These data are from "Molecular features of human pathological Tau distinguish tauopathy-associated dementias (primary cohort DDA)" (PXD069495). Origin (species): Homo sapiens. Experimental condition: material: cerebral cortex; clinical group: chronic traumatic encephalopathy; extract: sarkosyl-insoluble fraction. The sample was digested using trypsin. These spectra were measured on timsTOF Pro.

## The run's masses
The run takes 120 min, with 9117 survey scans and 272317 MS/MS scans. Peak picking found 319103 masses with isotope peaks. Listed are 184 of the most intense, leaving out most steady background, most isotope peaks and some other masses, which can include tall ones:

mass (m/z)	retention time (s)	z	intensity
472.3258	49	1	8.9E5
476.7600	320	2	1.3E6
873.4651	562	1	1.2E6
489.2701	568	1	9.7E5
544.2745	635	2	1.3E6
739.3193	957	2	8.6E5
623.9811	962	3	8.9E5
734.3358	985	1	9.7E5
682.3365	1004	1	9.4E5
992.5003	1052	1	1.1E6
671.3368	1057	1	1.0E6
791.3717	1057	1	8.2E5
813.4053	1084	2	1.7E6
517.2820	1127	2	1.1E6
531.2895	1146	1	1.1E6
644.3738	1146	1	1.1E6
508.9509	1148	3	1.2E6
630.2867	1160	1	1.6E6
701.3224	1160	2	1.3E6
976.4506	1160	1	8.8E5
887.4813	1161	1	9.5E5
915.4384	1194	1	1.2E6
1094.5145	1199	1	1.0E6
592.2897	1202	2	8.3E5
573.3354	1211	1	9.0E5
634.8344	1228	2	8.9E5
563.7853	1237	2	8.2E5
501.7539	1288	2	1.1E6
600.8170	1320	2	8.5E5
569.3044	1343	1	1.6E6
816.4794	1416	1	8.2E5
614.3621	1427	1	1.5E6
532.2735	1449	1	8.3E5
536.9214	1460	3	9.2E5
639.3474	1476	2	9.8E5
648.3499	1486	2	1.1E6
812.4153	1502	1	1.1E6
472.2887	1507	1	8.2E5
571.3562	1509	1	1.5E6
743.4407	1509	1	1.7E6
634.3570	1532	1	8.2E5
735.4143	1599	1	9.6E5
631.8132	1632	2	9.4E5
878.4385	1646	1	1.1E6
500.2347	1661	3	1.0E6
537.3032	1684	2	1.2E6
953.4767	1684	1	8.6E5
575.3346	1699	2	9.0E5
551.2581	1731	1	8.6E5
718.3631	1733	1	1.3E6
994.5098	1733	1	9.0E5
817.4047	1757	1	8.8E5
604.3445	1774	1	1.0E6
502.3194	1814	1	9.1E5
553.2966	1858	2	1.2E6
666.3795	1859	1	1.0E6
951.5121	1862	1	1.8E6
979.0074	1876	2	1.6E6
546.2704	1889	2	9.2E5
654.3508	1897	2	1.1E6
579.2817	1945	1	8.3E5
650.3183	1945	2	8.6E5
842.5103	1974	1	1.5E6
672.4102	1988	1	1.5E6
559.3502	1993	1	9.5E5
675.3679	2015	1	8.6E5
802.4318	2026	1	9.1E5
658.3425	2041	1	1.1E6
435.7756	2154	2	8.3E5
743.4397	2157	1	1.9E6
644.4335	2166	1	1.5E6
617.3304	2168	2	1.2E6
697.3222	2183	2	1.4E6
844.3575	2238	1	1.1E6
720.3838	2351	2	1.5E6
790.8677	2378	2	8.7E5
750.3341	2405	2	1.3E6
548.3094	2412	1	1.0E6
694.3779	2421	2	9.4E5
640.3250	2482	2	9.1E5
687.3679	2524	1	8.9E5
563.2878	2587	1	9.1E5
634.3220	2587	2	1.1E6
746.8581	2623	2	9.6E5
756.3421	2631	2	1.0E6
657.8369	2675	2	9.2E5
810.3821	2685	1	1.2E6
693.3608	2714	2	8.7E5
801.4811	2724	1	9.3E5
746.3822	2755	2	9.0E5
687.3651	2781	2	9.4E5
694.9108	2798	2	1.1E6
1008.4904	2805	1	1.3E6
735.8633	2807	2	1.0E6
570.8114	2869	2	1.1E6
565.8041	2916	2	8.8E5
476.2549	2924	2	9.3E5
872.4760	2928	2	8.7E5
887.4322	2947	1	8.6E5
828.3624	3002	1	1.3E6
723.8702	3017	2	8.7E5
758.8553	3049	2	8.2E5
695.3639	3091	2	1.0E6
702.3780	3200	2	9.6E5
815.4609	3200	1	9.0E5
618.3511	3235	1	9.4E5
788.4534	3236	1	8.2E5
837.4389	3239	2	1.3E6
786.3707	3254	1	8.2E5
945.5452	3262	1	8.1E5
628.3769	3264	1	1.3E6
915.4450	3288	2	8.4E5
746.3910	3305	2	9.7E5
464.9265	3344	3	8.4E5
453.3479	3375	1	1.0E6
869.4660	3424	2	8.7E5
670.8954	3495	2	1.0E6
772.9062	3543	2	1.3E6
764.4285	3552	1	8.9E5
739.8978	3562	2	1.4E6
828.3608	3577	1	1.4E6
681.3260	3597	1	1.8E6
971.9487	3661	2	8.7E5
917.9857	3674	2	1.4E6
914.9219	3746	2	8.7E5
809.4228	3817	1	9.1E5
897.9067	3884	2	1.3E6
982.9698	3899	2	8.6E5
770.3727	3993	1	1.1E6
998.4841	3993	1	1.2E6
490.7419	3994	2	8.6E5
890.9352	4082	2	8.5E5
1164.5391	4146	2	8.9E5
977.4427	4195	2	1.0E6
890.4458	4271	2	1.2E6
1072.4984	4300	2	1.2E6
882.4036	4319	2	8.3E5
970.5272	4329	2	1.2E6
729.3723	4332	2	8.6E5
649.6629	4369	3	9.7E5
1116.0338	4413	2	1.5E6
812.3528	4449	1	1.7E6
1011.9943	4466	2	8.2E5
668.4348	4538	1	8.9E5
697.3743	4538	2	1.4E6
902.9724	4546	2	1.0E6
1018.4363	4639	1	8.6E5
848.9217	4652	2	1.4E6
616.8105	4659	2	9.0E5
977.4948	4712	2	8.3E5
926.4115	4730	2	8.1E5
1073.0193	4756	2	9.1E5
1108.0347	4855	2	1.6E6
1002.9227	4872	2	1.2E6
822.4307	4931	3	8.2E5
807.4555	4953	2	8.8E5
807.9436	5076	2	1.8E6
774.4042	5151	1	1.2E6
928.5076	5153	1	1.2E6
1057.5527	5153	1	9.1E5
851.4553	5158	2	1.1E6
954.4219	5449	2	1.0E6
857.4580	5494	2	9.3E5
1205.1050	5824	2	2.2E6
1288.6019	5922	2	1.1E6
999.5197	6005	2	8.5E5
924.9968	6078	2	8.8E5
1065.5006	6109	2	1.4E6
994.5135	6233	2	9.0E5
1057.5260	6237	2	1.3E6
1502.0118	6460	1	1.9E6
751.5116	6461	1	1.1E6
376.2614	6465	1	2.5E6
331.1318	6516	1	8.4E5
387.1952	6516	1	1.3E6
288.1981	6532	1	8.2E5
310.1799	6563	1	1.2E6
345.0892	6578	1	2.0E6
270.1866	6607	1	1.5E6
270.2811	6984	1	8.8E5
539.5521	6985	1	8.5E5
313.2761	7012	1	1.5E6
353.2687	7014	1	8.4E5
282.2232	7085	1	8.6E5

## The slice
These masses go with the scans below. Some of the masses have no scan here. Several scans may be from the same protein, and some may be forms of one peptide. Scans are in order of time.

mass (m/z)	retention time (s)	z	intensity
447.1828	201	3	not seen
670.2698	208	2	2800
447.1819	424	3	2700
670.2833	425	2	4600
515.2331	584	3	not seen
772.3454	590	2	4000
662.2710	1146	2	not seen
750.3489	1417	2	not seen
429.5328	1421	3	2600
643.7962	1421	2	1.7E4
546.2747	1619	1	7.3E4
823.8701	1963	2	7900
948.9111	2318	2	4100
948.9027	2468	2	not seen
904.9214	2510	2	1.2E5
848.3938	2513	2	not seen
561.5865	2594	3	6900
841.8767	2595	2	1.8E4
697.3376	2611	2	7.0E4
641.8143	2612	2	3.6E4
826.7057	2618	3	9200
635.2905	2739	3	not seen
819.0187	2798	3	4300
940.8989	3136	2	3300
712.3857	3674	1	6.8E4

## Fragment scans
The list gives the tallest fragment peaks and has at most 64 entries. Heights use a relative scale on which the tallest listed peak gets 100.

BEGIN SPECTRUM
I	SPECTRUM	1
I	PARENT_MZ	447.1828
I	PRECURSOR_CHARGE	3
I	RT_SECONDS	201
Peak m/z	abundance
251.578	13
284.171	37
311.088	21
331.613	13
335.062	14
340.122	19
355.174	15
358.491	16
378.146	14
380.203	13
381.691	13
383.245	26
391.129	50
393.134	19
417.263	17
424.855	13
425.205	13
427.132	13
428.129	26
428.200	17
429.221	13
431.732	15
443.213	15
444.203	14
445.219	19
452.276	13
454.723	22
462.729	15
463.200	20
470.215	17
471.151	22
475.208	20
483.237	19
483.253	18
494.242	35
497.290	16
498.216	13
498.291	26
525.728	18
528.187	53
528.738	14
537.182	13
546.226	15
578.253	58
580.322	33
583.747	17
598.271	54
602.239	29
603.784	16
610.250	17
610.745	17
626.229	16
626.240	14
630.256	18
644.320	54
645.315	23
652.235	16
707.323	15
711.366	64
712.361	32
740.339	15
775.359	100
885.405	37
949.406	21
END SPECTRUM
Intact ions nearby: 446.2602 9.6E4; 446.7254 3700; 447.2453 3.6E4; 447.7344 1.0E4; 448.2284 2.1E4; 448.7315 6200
Rank 1: C[+71.0371]DTC[+71.0371]MM[+15.9949]NVHK, near certain, 98%
Source protein: Protein kinase C beta type (PRKCB, P05771)
Fragment assignments: 284.17 (y2), 383.25 (y3), 497.29 (y4), 644.32 (y5), 775.36 (y6), 949.41 (y7), 475.21 (y7^2+), 525.73 (y8^2+), 391.13 (b3), 580.32 (y5-CH4SO), 711.37 (y6-CH4SO), 885.41 (y7-CH4SO), 498.22 (internal M[+15.9949]NVH)

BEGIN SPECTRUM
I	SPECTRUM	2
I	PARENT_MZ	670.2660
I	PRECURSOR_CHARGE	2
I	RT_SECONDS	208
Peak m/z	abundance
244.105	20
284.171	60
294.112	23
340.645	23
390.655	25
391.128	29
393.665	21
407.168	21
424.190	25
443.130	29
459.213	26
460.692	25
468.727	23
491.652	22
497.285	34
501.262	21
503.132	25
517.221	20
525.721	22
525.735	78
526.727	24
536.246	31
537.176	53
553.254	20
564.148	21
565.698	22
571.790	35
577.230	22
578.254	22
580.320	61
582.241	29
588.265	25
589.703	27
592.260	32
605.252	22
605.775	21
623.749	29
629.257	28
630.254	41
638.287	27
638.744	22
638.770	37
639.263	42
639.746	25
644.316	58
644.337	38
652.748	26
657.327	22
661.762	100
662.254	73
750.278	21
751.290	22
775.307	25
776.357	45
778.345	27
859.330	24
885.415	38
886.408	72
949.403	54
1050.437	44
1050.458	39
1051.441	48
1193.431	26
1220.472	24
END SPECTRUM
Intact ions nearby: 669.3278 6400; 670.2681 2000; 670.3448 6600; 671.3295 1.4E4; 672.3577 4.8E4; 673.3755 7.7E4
Same neutral mass as scan 1, in a different charge state and at about the same time. Shared peaks include that scan's b3, y2, y4, y5, y7 and y8^2+.
Rank 1: C[+71.0371]DTC[+71.0371]MM[+15.9949]NVHK, very likely, 90%; or C[+71.0371]DTC[+71.0371]M[+15.9949]MNVHK, long shot, 10%
Source protein: Protein kinase C beta type (PRKCB, P05771)
Fragment assignments under the best match: 284.17 (y2), 497.29 (y4), 644.32 (y5), 949.40 (y7), 1050.46 (y8), 525.74 (y8^2+), 391.13 (b3), 1193.43 (b9), 580.32 (y5-CH4SO), 885.42 (y7-CH4SO), 517.22 (y8-NH3^2+), 661.76 (p-NH3^2+)

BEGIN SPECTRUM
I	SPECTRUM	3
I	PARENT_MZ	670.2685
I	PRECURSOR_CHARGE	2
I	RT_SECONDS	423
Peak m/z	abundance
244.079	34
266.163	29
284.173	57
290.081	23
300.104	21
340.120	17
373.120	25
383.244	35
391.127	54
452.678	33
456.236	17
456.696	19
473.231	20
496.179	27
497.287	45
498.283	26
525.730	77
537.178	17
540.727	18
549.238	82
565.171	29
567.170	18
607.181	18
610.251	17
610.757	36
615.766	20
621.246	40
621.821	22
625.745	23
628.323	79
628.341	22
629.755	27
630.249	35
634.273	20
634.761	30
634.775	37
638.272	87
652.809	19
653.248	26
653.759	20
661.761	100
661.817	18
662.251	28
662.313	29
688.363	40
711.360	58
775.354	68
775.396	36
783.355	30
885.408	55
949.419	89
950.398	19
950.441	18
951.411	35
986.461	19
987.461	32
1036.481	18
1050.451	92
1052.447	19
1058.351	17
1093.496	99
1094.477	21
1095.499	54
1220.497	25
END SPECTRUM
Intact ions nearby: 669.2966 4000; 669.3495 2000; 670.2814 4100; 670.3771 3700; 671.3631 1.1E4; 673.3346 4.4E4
Same neutral mass as scan 1, at another charge, but 4 min later. A modification may sit on another residue here, which would move the fragments between the two sites. Recurring here: scan 1's b3, y2, y3, y4, y6, y7 and y8^2+.
Rank 1: C[+71.0371]DTC[+71.0371]M[+15.9949]MNVHK, very likely, 90%; or C[+71.0371]DTC[+71.0371]MM[+15.9949]NVHK, long shot, 10%
Source protein: Protein kinase C beta type (PRKCB, P05771)
Fragment assignments under the best match: 284.17 (y2), 383.24 (y3), 497.29 (y4), 628.32 (y5), 775.35 (y6), 949.42 (y7), 1050.45 (y8), 525.73 (y8^2+), 290.08 (b2), 391.13 (b3), 565.17 (b4), 266.16 (y2-H2O), 711.36 (y6-CH4SO), 885.41 (y7-CH4SO), 373.12 (b3-H2O), 537.18 (a4), 638.27 (p-CH4SO^2+), 661.76 (p-NH3^2+), 567.17 (internal C[+71.0371]M[+15.9949]MN)

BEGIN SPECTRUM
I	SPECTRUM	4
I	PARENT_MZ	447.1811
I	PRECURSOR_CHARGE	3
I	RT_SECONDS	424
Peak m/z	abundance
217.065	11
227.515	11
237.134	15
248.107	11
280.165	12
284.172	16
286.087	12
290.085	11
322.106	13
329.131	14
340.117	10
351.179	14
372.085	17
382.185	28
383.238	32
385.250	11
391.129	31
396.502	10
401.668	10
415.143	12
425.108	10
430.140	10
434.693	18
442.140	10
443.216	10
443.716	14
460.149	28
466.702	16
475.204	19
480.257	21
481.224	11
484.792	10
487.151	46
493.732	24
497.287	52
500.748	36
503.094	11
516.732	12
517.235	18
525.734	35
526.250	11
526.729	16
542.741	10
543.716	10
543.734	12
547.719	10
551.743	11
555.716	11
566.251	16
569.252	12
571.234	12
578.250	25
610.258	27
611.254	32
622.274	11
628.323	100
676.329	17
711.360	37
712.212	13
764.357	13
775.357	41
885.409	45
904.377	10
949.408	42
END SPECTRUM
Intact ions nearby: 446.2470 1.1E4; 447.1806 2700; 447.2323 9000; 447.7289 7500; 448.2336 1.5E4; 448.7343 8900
Same neutral mass as scan 3, in a different charge state and at about the same time. The peaks in common include scan 3's b3, y2, y3, y4, y5, y6, y7 and y8^2+.
Rank 1: C[+71.0371]DTC[+71.0371]M[+15.9949]MNVHK, near certain, 98%
Source protein: Protein kinase C beta type (PRKCB, P05771)
Fragment assignments: 284.17 (y2), 383.24 (y3), 497.29 (y4), 628.32 (y5), 775.36 (y6), 949.41 (y7), 475.20 (y7^2+), 525.73 (y8^2+), 290.09 (b2), 391.13 (b3), 712.21 (b5), 480.26 (y4-NH3), 711.36 (y6-CH4SO), 885.41 (y7-CH4SO), 466.70 (y7-NH3^2+), 493.73 (y8-CH4SO^2+), 516.73 (y8-H2O^2+), 351.18 (internal NVH)

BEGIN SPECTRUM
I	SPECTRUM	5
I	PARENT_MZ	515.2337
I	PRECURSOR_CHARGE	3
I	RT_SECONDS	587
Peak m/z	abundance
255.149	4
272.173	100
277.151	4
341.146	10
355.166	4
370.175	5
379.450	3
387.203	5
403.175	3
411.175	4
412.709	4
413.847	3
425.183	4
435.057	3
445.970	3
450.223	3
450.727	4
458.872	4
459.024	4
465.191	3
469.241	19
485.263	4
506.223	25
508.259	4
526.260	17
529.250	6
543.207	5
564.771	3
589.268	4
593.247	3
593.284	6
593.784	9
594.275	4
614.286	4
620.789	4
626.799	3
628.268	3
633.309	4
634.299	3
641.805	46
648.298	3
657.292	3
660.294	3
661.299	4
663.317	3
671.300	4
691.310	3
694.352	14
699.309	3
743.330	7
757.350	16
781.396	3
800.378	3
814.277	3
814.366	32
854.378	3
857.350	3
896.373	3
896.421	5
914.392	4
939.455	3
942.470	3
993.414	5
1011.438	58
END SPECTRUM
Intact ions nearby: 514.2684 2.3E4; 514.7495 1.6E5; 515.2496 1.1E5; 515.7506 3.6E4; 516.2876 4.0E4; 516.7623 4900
Rank 1: SC[+71.0371]PGADKGPASDDPR, near certain, 99%
Source protein: Protein kinase C beta type (PRKCB, P05771)
Fragment assignments: 272.17 (y2), 387.20 (y3), 589.27 (y5), 660.29 (y6), 757.35 (y7), 814.37 (y8), 942.47 (y9), 529.25 (y10^2+), 564.77 (y11^2+), 593.28 (y12^2+), 641.81 (y13^2+), 255.15 (y2-NH3), 370.18 (y3-NH3), 341.15 (internal PGAD), 469.24 (internal PGADK)

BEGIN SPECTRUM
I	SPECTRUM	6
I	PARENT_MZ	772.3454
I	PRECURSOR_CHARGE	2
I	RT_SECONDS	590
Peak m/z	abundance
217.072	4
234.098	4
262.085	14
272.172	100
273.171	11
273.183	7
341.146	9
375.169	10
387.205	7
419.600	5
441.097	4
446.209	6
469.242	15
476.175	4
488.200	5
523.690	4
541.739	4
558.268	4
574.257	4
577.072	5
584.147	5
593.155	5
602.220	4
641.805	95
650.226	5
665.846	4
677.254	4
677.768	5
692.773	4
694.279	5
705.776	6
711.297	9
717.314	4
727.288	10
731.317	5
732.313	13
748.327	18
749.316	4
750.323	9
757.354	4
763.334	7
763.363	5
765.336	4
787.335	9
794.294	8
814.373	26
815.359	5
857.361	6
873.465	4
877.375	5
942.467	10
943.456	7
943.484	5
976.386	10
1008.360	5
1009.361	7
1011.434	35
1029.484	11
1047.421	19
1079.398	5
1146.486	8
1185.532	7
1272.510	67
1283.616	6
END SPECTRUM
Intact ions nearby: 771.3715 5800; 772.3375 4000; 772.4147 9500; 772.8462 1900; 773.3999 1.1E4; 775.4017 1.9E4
The same neutral mass as scan 5, in a different charge state and at about the same time. The peaks in common include that scan's y2, y3, y7, y8, y9 and y13^2+.
Rank 1: SC[+71.0371]PGADKGPASDDPR, near certain, 99%
Source protein: Protein kinase C beta type (PRKCB, P05771)
Fragment assignments: 272.17 (y2), 387.21 (y3), 757.35 (y7), 814.37 (y8), 942.47 (y9), 1185.53 (y12), 641.81 (y13^2+), 262.09 (b2), 602.22 (b6), 787.34 (b8), 1272.51 (b13), 763.33 (p-H2O^2+), 341.15 (internal PGAD), 469.24 (internal PGADK)

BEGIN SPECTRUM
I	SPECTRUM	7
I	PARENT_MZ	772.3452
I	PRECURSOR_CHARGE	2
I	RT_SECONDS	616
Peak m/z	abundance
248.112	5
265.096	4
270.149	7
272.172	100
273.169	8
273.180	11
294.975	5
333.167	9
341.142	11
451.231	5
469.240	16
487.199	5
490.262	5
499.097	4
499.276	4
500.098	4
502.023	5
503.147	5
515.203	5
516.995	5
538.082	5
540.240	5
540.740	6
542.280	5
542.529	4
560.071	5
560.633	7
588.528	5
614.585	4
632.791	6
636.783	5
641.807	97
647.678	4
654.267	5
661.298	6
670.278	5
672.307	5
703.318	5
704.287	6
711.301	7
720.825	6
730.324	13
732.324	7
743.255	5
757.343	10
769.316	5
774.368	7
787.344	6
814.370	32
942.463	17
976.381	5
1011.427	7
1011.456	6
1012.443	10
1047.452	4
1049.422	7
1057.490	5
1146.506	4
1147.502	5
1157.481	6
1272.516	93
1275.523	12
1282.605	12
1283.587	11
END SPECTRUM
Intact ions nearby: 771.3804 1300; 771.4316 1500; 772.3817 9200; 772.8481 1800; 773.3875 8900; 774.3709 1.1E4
The same precursor as scan 6 and at about the same time. The peaks in common include that scan's b8, b13, y2, y7, y8, y9 and y13^2+.
Rank 1: SC[+71.0371]PGADKGPASDDPR, near certain, 99%
Source protein: Protein kinase C beta type (PRKCB, P05771)
Fragment assignments: 272.17 (y2), 757.34 (y7), 814.37 (y8), 942.46 (y9), 1057.49 (y10), 1282.61 (y13), 641.81 (y13^2+), 487.20 (b5), 730.32 (b7), 787.34 (b8), 1157.48 (b12), 1272.52 (b13), 632.79 (y13-H2O^2+), 469.24 (internal PGADK)

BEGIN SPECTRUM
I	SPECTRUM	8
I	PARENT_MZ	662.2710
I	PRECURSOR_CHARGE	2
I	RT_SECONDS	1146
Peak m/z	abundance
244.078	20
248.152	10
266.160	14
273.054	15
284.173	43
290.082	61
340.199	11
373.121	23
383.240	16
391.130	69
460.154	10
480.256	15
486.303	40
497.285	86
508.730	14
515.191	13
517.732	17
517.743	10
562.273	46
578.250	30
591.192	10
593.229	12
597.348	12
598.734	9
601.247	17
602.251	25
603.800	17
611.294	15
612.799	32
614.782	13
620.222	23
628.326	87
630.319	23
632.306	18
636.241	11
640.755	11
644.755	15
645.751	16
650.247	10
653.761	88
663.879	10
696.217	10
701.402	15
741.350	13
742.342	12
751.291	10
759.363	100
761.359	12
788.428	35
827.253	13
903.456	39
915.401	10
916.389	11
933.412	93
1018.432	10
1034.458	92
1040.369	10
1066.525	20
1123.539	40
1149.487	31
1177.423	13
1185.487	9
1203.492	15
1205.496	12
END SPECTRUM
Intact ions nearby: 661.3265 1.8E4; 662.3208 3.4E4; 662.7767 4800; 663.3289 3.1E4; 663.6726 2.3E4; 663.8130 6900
Relative to scan 2, this peptide measures about 15.99 Da lighter. Recurring here: scan 2's b3, y2 and y4. Shifted by that mass, divided by the ion's charge: that scan's b9 to 1177.42, y5 to 628.33, y7 to 933.41, y8 to 1034.46, y8^2+ to 517.73.
Rank 1: C[+71.0371]DTC[+71.0371]MMNVHK, near certain, 99%
Source protein: Protein kinase C beta type (PRKCB, P05771)
Fragment assignments: 284.17 (y2), 383.24 (y3), 497.29 (y4), 628.33 (y5), 759.36 (y6), 933.41 (y7), 1034.46 (y8), 517.73 (y8^2+), 1149.49 (y9), 290.08 (b2), 391.13 (b3), 696.22 (b5), 827.25 (b6), 1040.37 (b8), 1177.42 (b9), 266.16 (y2-H2O), 480.26 (y4-NH3), 611.29 (y5-NH3), 742.34 (y6-NH3), 916.39 (y7-NH3), 508.73 (y8-H2O^2+), 373.12 (b3-H2O), 653.76 (p-NH3^2+)

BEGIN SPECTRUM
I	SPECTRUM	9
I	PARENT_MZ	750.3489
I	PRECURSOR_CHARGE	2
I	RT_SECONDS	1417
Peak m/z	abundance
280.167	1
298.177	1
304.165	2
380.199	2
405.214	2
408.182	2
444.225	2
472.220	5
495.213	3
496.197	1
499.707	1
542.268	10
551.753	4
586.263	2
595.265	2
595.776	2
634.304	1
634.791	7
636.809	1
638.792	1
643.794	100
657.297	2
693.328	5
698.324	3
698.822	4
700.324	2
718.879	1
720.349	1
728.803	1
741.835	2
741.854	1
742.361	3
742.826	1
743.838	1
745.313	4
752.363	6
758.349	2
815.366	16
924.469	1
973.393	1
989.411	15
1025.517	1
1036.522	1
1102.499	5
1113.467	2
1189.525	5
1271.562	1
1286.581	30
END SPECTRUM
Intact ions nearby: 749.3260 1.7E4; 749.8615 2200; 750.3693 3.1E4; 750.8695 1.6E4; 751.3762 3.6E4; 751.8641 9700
Rank 1: NVPSLC[+71.0371]GTDHTER, near certain, 99%
Source protein: Protein kinase C beta type (PRKCB, P05771)
Fragment assignments: 304.17 (y2), 405.21 (y3), 542.27 (y4), 657.30 (y5), 758.35 (y6), 815.37 (y7), 408.18 (y7^2+), 989.41 (y8), 495.21 (y8^2+), 1102.50 (y9), 551.75 (y9^2+), 1189.53 (y10), 595.27 (y10^2+), 1286.58 (y11), 643.79 (y11^2+), 693.33 (y12^2+), 742.36 (b7), 586.26 (y10-H2O^2+), 634.79 (y11-H2O^2+), 380.20 (b4-H2O), 741.84 (p-NH3^2+), 280.17 (internal PSL-H2O), 298.18 (internal PSL), 472.22 (internal PSLC[+71.0371])

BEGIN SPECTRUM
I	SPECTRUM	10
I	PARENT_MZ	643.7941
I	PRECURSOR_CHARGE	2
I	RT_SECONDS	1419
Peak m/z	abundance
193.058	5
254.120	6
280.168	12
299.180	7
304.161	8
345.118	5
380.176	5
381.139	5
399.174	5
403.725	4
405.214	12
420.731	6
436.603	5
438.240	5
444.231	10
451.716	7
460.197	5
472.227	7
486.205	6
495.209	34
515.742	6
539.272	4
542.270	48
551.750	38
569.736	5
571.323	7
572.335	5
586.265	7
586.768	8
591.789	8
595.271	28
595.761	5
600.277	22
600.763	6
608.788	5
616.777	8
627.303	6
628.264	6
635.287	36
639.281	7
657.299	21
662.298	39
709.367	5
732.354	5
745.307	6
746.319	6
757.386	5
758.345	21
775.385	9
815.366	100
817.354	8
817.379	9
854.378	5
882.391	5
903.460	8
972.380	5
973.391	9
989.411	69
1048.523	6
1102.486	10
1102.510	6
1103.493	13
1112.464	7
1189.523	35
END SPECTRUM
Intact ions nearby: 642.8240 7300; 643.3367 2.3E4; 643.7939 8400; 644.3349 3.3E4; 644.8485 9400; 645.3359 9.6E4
Relative to scan 9, this peptide measures about 213.11 Da lighter. The peaks in common include scan 9's y6, y7, y8, y8^2+, y9, y9^2+, y10 and y10^2+.
Rank 1: PSLC[+71.0371]GTDHTER, near certain, 99%
Source protein: Protein kinase C beta type (PRKCB, P05771)
Fragment assignments: 304.16 (y2), 405.21 (y3), 542.27 (y4), 657.30 (y5), 758.35 (y6), 815.37 (y7), 989.41 (y8), 495.21 (y8^2+), 1102.49 (y9), 551.75 (y9^2+), 1189.52 (y10), 595.27 (y10^2+), 472.23 (b4), 745.31 (b7), 882.39 (b8), 1112.46 (b10), 639.28 (y5-H2O), 399.17 (y7-H2O^2+), 972.38 (y8-NH3), 486.21 (y8-H2O^2+), 586.27 (y10-H2O^2+), 280.17 (b3-H2O), 444.23 (a4), 854.38 (a8), 635.29 (p-NH3^2+), 586.77 (y10-H2O^2+ isotope), 1103.49 (y9 isotope)

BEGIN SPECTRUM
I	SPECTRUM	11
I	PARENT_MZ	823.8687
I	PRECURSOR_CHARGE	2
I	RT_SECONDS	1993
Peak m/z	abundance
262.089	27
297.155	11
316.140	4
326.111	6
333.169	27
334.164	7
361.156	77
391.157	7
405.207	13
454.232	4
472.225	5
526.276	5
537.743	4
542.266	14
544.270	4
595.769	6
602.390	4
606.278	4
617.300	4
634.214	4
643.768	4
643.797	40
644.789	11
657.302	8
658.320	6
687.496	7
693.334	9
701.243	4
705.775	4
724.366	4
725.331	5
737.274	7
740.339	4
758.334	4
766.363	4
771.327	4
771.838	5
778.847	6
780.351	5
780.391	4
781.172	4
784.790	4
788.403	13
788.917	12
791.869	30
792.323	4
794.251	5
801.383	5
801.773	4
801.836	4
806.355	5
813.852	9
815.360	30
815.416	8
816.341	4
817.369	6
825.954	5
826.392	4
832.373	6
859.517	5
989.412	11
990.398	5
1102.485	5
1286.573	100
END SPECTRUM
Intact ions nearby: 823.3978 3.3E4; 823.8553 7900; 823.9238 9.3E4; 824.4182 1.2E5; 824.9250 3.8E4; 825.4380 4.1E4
Against scan 9, the neutral mass is about 147.04 Da heavier. Recurring here: that scan's y5, y6, y7, y8, y9, y11, y11^2+ and y12^2+.
Rank 1: M[+15.9949]NVPSLC[+71.0371]GTDHTER, near certain, 99%
Source protein: Protein kinase C beta type (PRKCB, P05771)
Fragment assignments: 405.21 (y3), 542.27 (y4), 657.30 (y5), 758.33 (y6), 815.36 (y7), 989.41 (y8), 1102.49 (y9), 1286.57 (y11), 643.80 (y11^2+), 693.33 (y12^2+), 262.09 (b2), 361.16 (b3), 658.32 (b6), 832.37 (b7), 740.34 (y6-H2O), 297.16 (b3-CH4SO), 791.87 (p-CH4SO^2+), 472.23 (internal PSLC[+71.0371])

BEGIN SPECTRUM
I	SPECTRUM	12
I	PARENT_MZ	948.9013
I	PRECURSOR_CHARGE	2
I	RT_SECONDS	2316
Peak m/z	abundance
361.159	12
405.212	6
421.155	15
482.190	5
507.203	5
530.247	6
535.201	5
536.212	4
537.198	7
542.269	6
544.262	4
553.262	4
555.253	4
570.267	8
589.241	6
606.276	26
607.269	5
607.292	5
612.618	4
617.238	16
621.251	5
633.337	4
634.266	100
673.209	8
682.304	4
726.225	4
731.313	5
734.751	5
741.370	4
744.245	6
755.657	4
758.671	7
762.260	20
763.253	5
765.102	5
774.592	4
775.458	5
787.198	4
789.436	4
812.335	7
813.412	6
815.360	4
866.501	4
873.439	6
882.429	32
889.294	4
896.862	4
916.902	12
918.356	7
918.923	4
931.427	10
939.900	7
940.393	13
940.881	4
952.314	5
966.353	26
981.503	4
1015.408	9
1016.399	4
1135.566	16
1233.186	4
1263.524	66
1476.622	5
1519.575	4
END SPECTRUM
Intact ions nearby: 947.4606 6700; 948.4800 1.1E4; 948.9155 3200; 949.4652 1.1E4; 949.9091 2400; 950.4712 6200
Against scan 11, the neutral mass is about 250.07 Da heavier. Recurring here: that scan's y3, y4 and y7.
Rank 1: C[+71.0371]VM[+15.9949]NVPSLC[+47.9847]GTDHTER, very likely, 90%
Source protein: Protein kinase C beta type (PRKCB, P05771)
Fragment assignments: 405.21 (y3), 542.27 (y4), 815.36 (y7), 966.35 (y8), 1263.52 (y11), 1476.62 (y13), 812.34 (y14^2+), 421.16 (b3), 535.20 (b4), 634.27 (b5), 731.31 (b6), 931.43 (b8), 570.27 (b5-CH4SO), 617.24 (b5-NH3), 507.20 (a4), 939.90 (p-H2O^2+), 940.39 (p-NH3^2+)

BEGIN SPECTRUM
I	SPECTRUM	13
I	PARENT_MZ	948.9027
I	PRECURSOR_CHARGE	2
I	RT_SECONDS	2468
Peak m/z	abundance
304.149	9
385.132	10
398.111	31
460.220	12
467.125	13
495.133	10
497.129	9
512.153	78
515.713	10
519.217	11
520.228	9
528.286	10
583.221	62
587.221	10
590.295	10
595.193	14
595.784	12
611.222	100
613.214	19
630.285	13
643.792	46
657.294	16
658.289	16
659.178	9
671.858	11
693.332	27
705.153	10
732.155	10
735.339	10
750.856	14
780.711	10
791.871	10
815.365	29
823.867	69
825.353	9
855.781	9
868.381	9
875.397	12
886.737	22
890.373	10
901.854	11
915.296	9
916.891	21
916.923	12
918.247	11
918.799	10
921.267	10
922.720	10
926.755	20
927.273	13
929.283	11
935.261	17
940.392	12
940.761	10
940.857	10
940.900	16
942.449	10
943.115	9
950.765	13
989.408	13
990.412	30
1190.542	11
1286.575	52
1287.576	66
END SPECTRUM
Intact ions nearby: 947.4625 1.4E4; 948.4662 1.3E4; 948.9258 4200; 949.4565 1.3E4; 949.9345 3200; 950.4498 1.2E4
Rank 1: C[+47.9847]VM[+15.9949]NVPSLC[+71.0371]GTDHTER, toss-up, 40%
Source protein: Protein kinase C beta type (PRKCB, P05771), if the peptide is right
Fragment assignments: 657.29 (y5), 815.37 (y7), 989.41 (y8), 1286.58 (y11), 643.79 (y11^2+), 693.33 (y12^2+), 823.87 (y14^2+), 398.11 (b3), 512.15 (b4), 611.22 (b5), 791.87 (y14-CH4SO^2+), 890.37 (b8-H2O), 583.22 (a5), 940.39 (p-NH3^2+), 460.22 (internal VM[+15.9949]NV), 940.90 (p-NH3^2+ isotope), 1287.58 (y11 isotope)

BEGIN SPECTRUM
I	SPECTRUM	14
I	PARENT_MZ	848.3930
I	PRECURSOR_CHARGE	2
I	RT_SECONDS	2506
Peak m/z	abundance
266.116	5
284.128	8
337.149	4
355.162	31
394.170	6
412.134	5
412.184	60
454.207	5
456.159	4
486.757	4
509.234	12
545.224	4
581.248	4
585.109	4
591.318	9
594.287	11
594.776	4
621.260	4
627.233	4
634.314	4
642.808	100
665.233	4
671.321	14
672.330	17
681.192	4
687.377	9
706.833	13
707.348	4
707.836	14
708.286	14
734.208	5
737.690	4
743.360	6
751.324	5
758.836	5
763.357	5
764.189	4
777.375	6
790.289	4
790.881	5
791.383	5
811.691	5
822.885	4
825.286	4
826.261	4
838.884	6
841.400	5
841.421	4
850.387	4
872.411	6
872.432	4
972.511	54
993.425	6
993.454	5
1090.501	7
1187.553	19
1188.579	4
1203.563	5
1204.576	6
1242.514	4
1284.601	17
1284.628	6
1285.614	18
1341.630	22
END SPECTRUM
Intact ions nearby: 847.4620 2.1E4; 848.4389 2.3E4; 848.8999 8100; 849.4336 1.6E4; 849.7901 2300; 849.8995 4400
Rank 1: DPAAGPPPSEGEESTVR, near certain, 99%
Source protein: Protein kinase C beta type (PRKCB, P05771)
Fragment assignments: 591.32 (y5), 777.38 (y7), 993.45 (y9), 1090.50 (y10), 1187.55 (y11), 594.29 (y11^2+), 1284.60 (y12), 642.81 (y12^2+), 1341.63 (y13), 671.32 (y13^2+), 706.83 (y14^2+), 790.88 (y16^2+), 284.13 (b3), 355.16 (b4), 412.18 (b5), 509.23 (b6), 266.12 (b3-H2O), 337.15 (b4-H2O), 394.17 (b5-H2O), 791.38 (y16^2+ isotope), 1285.61 (y12 isotope)

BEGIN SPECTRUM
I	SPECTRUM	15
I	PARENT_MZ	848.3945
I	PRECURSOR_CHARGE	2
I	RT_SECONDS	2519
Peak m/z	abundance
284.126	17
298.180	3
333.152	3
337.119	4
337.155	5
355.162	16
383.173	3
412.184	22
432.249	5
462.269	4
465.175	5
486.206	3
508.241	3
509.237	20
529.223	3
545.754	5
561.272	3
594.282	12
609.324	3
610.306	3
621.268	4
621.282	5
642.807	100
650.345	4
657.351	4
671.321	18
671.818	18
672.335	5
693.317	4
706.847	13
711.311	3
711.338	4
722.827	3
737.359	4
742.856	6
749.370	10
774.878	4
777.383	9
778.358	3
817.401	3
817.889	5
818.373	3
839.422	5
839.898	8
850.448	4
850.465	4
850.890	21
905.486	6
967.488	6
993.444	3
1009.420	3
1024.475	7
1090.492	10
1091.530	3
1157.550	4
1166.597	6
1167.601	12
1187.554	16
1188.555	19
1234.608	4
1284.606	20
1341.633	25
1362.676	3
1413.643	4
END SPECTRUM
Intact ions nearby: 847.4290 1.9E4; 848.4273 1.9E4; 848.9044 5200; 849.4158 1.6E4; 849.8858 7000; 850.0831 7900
Same precursor as scan 14 and at about the same time. Shared peaks include scan 14's y10, y11, y11^2+, y12, y12^2+, y13, y13^2+ and y14^2+.
Rank 1: DPAAGPPPSEGEESTVR, near certain, 99%
Source protein: Protein kinase C beta type (PRKCB, P05771)
Fragment assignments: 462.27 (y4), 777.38 (y7), 993.44 (y9), 1090.49 (y10), 545.75 (y10^2+), 1187.55 (y11), 594.28 (y11^2+), 1284.61 (y12), 642.81 (y12^2+), 1341.63 (y13), 671.32 (y13^2+), 706.85 (y14^2+), 284.13 (b3), 355.16 (b4), 412.18 (b5), 509.24 (b6), 337.16 (b4-H2O), 839.90 (p-NH3^2+), 508.24 (internal PPPSE), 671.82 (y13^2+ isotope), 1188.56 (y11 isotope)

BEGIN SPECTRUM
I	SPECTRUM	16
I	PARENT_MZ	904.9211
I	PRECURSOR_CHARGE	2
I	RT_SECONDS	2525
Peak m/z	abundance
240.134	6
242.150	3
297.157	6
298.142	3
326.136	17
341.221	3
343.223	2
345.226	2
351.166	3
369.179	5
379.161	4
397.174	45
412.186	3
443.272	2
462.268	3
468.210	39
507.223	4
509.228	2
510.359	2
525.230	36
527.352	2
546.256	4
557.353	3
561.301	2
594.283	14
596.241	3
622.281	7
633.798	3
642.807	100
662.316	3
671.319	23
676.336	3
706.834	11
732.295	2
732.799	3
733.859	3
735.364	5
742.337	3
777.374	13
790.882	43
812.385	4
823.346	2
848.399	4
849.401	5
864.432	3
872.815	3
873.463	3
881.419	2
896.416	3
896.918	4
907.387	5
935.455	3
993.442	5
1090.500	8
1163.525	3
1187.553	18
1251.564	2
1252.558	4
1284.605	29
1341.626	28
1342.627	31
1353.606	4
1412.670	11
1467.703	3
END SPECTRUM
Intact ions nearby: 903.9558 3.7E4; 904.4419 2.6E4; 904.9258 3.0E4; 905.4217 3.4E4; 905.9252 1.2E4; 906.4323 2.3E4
Relative to scan 15, this peptide measures about 113.05 Da heavier. Shared peaks include scan 15's y10, y11, y11^2+, y12, y12^2+, y13, y13^2+ and y14^2+. Shifted by that mass: that scan's b3 to 397.17 (b4 here), b4 to 468.21 (b5 here), b5 to 525.23 (b6 here), b6 to 622.28 (b7 here).
Rank 1: [+42.0106]-ADPAAGPPPSEGEESTVR, near certain, 99%
Source protein: Protein kinase C beta type (PRKCB, P05771)
Fragment assignments: 462.27 (y4), 777.37 (y7), 993.44 (y9), 1090.50 (y10), 1187.55 (y11), 594.28 (y11^2+), 1284.61 (y12), 642.81 (y12^2+), 1341.63 (y13), 671.32 (y13^2+), 1412.67 (y14), 706.83 (y14^2+), 790.88 (y16^2+), 848.40 (y17^2+), 326.14 (b3), 397.17 (b4), 468.21 (b5), 525.23 (b6), 622.28 (b7), 633.80 (y12-H2O^2+), 662.32 (y13-H2O^2+), 379.16 (b4-H2O), 507.22 (b6-H2O), 298.14 (a3), 369.18 (a4), 896.42 (p-NH3^2+), 240.13 (internal PAA), 297.16 (internal PAAG), 896.92 (p-NH3^2+ isotope), 1342.63 (y13 isotope)

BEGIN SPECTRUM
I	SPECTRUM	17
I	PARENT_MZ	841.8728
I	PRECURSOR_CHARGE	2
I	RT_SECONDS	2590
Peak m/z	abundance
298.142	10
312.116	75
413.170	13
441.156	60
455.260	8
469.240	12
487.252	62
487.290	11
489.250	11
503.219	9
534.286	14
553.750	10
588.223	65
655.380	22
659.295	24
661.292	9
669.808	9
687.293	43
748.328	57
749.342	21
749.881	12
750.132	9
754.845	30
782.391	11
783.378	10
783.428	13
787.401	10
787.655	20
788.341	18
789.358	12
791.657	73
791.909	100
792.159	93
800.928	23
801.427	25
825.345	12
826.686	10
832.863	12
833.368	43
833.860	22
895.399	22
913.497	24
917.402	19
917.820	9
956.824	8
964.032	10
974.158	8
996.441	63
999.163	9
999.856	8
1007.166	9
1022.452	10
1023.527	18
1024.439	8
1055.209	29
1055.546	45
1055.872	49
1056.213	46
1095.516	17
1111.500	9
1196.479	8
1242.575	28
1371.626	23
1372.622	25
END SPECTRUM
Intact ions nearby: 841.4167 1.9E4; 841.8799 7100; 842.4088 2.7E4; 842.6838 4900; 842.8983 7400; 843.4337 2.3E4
Rank 1: C[+71.0371]HEFVTFSC[+71.0371]PGADK, near certain, 99%
Source protein: Protein kinase C beta type (PRKCB, P05771) (or a close relative)
Fragment assignments: 487.25 (y5), 661.29 (y6), 748.33 (y7), 895.40 (y8), 996.44 (y9), 1095.52 (y10), 1242.58 (y11), 1371.63 (y12), 754.85 (y13^2+), 312.12 (b2), 441.16 (b3), 588.22 (b4), 687.29 (b5), 788.34 (b6), 1022.45 (b8), 1196.48 (b9), 469.24 (y5-H2O), 917.40 (b7-H2O), 659.30 (a5), 832.86 (p-H2O^2+), 1372.62 (y12 isotope)

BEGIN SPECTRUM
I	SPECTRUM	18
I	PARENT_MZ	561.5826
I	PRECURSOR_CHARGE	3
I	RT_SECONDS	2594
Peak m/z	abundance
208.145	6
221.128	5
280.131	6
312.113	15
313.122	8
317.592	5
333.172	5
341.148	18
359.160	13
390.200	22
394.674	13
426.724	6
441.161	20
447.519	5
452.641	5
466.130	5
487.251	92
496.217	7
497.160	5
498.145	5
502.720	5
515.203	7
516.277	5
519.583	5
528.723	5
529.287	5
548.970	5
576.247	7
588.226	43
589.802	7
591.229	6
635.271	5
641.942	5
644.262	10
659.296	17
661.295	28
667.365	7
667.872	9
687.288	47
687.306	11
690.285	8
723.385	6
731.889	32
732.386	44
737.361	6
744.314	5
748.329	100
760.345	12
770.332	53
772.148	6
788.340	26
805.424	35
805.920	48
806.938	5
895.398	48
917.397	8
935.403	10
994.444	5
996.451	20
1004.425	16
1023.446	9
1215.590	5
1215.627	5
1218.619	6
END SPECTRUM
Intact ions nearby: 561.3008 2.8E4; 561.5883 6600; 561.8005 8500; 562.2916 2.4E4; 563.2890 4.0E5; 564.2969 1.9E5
The same neutral mass as scan 17, at another charge and at about the same time. Shared peaks include that scan's b4, b5, b6, y5, y6, y7, y8 and y9.
Rank 1: C[+71.0371]HEFVTFSC[+71.0371]PGADK, near certain, 99%
Source protein: Protein kinase C beta type (PRKCB, P05771) (or a close relative)
Fragment assignments: 333.17 (y3), 390.20 (y4), 487.25 (y5), 661.30 (y6), 748.33 (y7), 895.40 (y8), 996.45 (y9), 312.11 (b2), 441.16 (b3), 588.23 (b4), 687.29 (b5), 788.34 (b6), 394.67 (b6^2+), 935.40 (b7), 644.26 (y6-NH3), 770.33 (b6-H2O), 917.40 (b7-H2O), 1004.43 (b8-H2O), 502.72 (b8-H2O^2+), 659.30 (a5), 760.35 (a6), 341.15 (internal PGAD)

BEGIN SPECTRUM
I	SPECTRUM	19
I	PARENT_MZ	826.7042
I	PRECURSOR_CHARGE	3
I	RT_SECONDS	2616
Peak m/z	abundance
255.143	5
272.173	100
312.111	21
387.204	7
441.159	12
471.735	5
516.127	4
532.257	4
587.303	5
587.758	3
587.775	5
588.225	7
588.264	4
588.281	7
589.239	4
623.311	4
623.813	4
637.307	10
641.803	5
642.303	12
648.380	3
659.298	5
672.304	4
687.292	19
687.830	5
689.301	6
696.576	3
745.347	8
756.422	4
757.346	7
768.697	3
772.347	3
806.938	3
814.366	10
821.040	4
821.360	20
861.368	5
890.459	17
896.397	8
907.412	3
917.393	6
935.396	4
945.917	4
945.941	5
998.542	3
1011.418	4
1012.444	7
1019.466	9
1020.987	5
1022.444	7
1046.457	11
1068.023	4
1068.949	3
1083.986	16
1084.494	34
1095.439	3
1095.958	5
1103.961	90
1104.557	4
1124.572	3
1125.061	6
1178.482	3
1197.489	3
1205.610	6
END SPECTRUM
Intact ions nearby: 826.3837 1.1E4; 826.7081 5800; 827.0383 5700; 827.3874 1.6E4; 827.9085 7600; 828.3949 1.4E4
Relative to scan 17, the neutral mass is about 795.36 Da heavier. Shared peaks include that scan's b2, b3, b4, b5 and b8.
Rank 1: C[+71.0371]HEFVTFSC[+71.0371]PGADKGPASDDPR, near certain, 99%
Source protein: Protein kinase C beta type (PRKCB, P05771)
Fragment assignments: 272.17 (y2), 387.20 (y3), 757.35 (y7), 814.37 (y8), 471.74 (y9^2+), 641.80 (y13^2+), 772.35 (y15^2+), 896.40 (y17^2+), 945.94 (y18^2+), 1019.47 (y19^2+), 1083.99 (y20^2+), 312.11 (b2), 441.16 (b3), 588.23 (b4), 687.29 (b5), 935.40 (b7), 1022.44 (b8), 861.37 (b15^2+), 1046.46 (b19^2+), 1103.96 (b20^2+), 255.14 (y2-NH3), 917.39 (b7-H2O), 1178.48 (b9-H2O), 1095.44 (b20-NH3^2+), 659.30 (a5), 907.41 (a7), 1084.49 (y20^2+ isotope)

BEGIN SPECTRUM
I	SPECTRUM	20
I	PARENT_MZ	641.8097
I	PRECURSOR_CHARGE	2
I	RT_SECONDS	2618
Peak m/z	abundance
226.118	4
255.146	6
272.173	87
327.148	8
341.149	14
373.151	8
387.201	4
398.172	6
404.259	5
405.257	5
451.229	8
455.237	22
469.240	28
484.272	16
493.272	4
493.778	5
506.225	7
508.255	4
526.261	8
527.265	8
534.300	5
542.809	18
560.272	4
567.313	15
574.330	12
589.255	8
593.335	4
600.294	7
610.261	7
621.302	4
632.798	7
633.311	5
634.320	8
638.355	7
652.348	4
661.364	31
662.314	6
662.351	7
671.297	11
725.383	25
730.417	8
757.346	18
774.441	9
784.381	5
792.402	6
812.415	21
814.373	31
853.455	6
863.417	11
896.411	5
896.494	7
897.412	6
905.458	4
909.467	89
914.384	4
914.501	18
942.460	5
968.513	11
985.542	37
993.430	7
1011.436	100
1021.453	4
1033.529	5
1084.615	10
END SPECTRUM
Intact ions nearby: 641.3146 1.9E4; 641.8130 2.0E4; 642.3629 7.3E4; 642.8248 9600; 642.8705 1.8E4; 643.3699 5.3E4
Against scan 7, this peptide measures about 261.07 Da lighter. Recurring here: scan 7's y2, y7, y8 and y9. Moved by the same mass: that scan's b7 to 469.24 (b5 here), b8 to 526.26 (b6 here), b12 to 896.41 (b10 here), b13 to 1011.44 (b11 here).
Rank 1: PGADKGPASDDPR, near certain, 99%
Source protein: Protein kinase C beta type (PRKCB, P05771)
Fragment assignments: 272.17 (y2), 387.20 (y3), 589.26 (y5), 757.35 (y7), 814.37 (y8), 942.46 (y9), 226.12 (b3), 341.15 (b4), 469.24 (b5), 526.26 (b6), 896.41 (b10), 1011.44 (b11), 506.23 (b11^2+), 255.15 (y2-NH3), 451.23 (b5-H2O), 508.26 (b6-H2O), 993.43 (b11-H2O), 632.80 (p-H2O^2+)

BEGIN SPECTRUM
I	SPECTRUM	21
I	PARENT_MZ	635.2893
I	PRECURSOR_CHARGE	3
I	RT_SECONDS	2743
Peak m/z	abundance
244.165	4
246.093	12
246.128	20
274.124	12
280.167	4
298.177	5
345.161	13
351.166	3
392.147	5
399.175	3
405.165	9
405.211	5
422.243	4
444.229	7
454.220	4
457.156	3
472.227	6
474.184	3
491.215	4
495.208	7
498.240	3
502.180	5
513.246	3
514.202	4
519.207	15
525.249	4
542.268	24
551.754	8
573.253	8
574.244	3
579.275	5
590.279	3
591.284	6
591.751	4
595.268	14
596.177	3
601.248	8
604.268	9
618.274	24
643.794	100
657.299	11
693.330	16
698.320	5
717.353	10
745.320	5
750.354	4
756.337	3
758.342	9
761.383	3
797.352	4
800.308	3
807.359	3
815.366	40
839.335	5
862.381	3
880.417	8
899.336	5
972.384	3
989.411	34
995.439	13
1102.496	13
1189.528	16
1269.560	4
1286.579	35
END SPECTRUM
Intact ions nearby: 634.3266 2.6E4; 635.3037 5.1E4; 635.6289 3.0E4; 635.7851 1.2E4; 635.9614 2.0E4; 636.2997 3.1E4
Against scan 9, this peptide measures about 404.16 Da heavier. Recurring here: scan 9's y8^2+, y9, y9^2+, y10, y10^2+, y11, y11^2+ and y12^2+.
Rank 1: C[+71.0371]VMNVPSLC[+71.0371]GTDHTER, near certain, 99%
Source protein: Protein kinase C beta type (PRKCB, P05771)
Fragment assignments: 405.21 (y3), 542.27 (y4), 657.30 (y5), 758.34 (y6), 815.37 (y7), 989.41 (y8), 495.21 (y8^2+), 1102.50 (y9), 551.75 (y9^2+), 1189.53 (y10), 595.27 (y10^2+), 1286.58 (y11), 643.79 (y11^2+), 693.33 (y12^2+), 750.35 (y13^2+), 274.12 (b2), 405.17 (b3), 519.21 (b4), 618.27 (b5), 525.25 (y4-NH3), 797.35 (y7-H2O), 399.18 (y7-H2O^2+), 972.38 (y8-NH3), 1269.56 (y11-NH3), 807.36 (y14-NH3^2+), 502.18 (b4-NH3), 601.25 (b5-NH3), 246.13 (a2), 491.22 (a4), 590.28 (a5), 246.09 (internal MN), 280.17 (internal PSL-H2O), 298.18 (internal PSL), 345.16 (internal VMN), 444.23 (internal VMNV), 472.23 (internal PSLC[+71.0371])

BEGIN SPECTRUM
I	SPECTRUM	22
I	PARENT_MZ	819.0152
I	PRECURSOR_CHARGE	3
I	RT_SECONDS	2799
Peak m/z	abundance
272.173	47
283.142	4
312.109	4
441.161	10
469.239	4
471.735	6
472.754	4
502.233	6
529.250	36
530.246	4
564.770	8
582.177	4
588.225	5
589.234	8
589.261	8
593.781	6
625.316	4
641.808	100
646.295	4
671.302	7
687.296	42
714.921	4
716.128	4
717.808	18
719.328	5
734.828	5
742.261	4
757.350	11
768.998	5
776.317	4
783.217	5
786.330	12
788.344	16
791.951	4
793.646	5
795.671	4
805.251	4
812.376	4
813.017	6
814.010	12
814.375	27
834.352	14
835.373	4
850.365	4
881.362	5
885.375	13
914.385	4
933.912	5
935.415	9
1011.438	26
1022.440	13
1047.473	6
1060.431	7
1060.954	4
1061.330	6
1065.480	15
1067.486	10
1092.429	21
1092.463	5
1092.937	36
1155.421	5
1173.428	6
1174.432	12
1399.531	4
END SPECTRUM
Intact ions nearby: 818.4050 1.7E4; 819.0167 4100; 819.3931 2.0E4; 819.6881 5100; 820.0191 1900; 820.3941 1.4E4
Compared with scan 19, this peptide measures about 23.07 Da lighter. The peaks in common include that scan's b5, b7, b8, y2, y7, y8, y9^2+ and y13^2+. Moved by the same mass, divided by the ion's charge: scan 19's b20^2+ to 1092.43.
Rank 1: C[+71.0371]HEFVTFSC[+47.9847]PGADKGPASDDPR, very likely, 90%
Source protein: Protein kinase C beta type (PRKCB, P05771)
Fragment assignments: 272.17 (y2), 502.23 (y4), 589.26 (y5), 757.35 (y7), 814.38 (y8), 471.74 (y9^2+), 529.25 (y10^2+), 564.77 (y11^2+), 641.81 (y13^2+), 834.35 (y16^2+), 312.11 (b2), 441.16 (b3), 588.23 (b4), 687.30 (b5), 788.34 (b6), 935.42 (b7), 1022.44 (b8), 1173.43 (b9), 1092.43 (b20^2+), 1155.42 (b9-H2O), 813.02 (p-H2O^3+), 469.24 (internal PGADK), 1092.94 (b20^2+ isotope)

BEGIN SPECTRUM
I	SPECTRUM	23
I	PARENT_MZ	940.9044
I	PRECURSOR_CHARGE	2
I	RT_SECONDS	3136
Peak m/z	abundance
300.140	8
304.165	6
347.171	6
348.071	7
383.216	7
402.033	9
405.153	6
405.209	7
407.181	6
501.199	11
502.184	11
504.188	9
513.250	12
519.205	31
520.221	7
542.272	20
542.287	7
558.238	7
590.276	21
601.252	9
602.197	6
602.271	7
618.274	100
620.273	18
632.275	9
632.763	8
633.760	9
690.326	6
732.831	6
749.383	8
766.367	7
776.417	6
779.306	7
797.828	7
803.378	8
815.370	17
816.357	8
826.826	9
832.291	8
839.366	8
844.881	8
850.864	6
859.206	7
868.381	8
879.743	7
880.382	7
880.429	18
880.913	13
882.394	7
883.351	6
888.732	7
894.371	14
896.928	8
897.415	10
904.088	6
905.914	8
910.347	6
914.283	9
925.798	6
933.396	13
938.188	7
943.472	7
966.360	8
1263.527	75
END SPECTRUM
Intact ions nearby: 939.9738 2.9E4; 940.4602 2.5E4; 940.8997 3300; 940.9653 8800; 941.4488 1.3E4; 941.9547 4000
Rank 1: C[+71.0371]VMNVPSLC[+47.9847]GTDHTER, toss-up, 40%
Source protein: Protein kinase C beta type (PRKCB, P05771), if the peptide is right
Fragment assignments: 304.17 (y2), 405.21 (y3), 542.27 (y4), 815.37 (y7), 966.36 (y8), 1263.53 (y11), 632.28 (y11^2+), 519.21 (b4), 618.27 (b5), 844.88 (y15-H2O^2+), 501.20 (b4-H2O), 502.18 (b4-NH3), 601.25 (b5-NH3), 897.42 (b8-H2O), 590.28 (a5)

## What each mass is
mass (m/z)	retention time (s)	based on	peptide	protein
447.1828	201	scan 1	C[+71.0371]DTC[+71.0371]MM[+15.9949]NVHK	PRKCB
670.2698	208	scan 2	C[+71.0371]DTC[+71.0371]MM[+15.9949]NVHK (site uncertain)	PRKCB
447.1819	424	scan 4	C[+71.0371]DTC[+71.0371]M[+15.9949]MNVHK	PRKCB
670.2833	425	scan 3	C[+71.0371]DTC[+71.0371]M[+15.9949]MNVHK (site uncertain)	PRKCB
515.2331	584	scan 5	SC[+71.0371]PGADKGPASDDPR	PRKCB
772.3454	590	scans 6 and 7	SC[+71.0371]PGADKGPASDDPR	PRKCB
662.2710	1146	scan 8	C[+71.0371]DTC[+71.0371]MMNVHK	PRKCB
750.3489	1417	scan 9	NVPSLC[+71.0371]GTDHTER	PRKCB
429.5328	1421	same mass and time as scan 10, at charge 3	PSLC[+71.0371]GTDHTER	PRKCB
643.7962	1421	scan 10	PSLC[+71.0371]GTDHTER	PRKCB
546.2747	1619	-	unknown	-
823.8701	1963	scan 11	M[+15.9949]NVPSLC[+71.0371]GTDHTER	PRKCB
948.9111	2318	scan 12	C[+71.0371]VM[+15.9949]NVPSLC[+47.9847]GTDHTER	PRKCB
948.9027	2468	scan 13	C[+47.9847]VM[+15.9949]NVPSLC[+71.0371]GTDHTER (only a guess)	PRKCB, if the peptide is right
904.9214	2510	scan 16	[+42.0106]-ADPAAGPPPSEGEESTVR	PRKCB
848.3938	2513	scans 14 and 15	DPAAGPPPSEGEESTVR	PRKCB
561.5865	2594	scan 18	C[+71.0371]HEFVTFSC[+71.0371]PGADK	PRKCB (or a close relative)
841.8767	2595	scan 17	C[+71.0371]HEFVTFSC[+71.0371]PGADK	PRKCB (or a close relative)
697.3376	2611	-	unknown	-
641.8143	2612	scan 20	PGADKGPASDDPR	PRKCB
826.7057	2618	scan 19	C[+71.0371]HEFVTFSC[+71.0371]PGADKGPASDDPR	PRKCB
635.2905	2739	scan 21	C[+71.0371]VMNVPSLC[+71.0371]GTDHTER	PRKCB
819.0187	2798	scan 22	C[+71.0371]HEFVTFSC[+47.9847]PGADKGPASDDPR	PRKCB
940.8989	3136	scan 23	C[+71.0371]VMNVPSLC[+47.9847]GTDHTER (only a guess)	PRKCB, if the peptide is right
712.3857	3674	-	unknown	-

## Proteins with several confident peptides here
- Scans 1, 2, 3, 4, 5, 6, 7, 8, 9, 10, 11, 12, 14, 15, 16, 17, 18, 19, 20, 21 and 22: 11 peptides of Protein kinase C beta type (PRKCB, P05771). These scans cover residues 2-19, 78-99, 132-141 and 143-158 of its 671 residues. 1 of the peptides could also come from a close relative. Scans 13 and 23 may belong here too.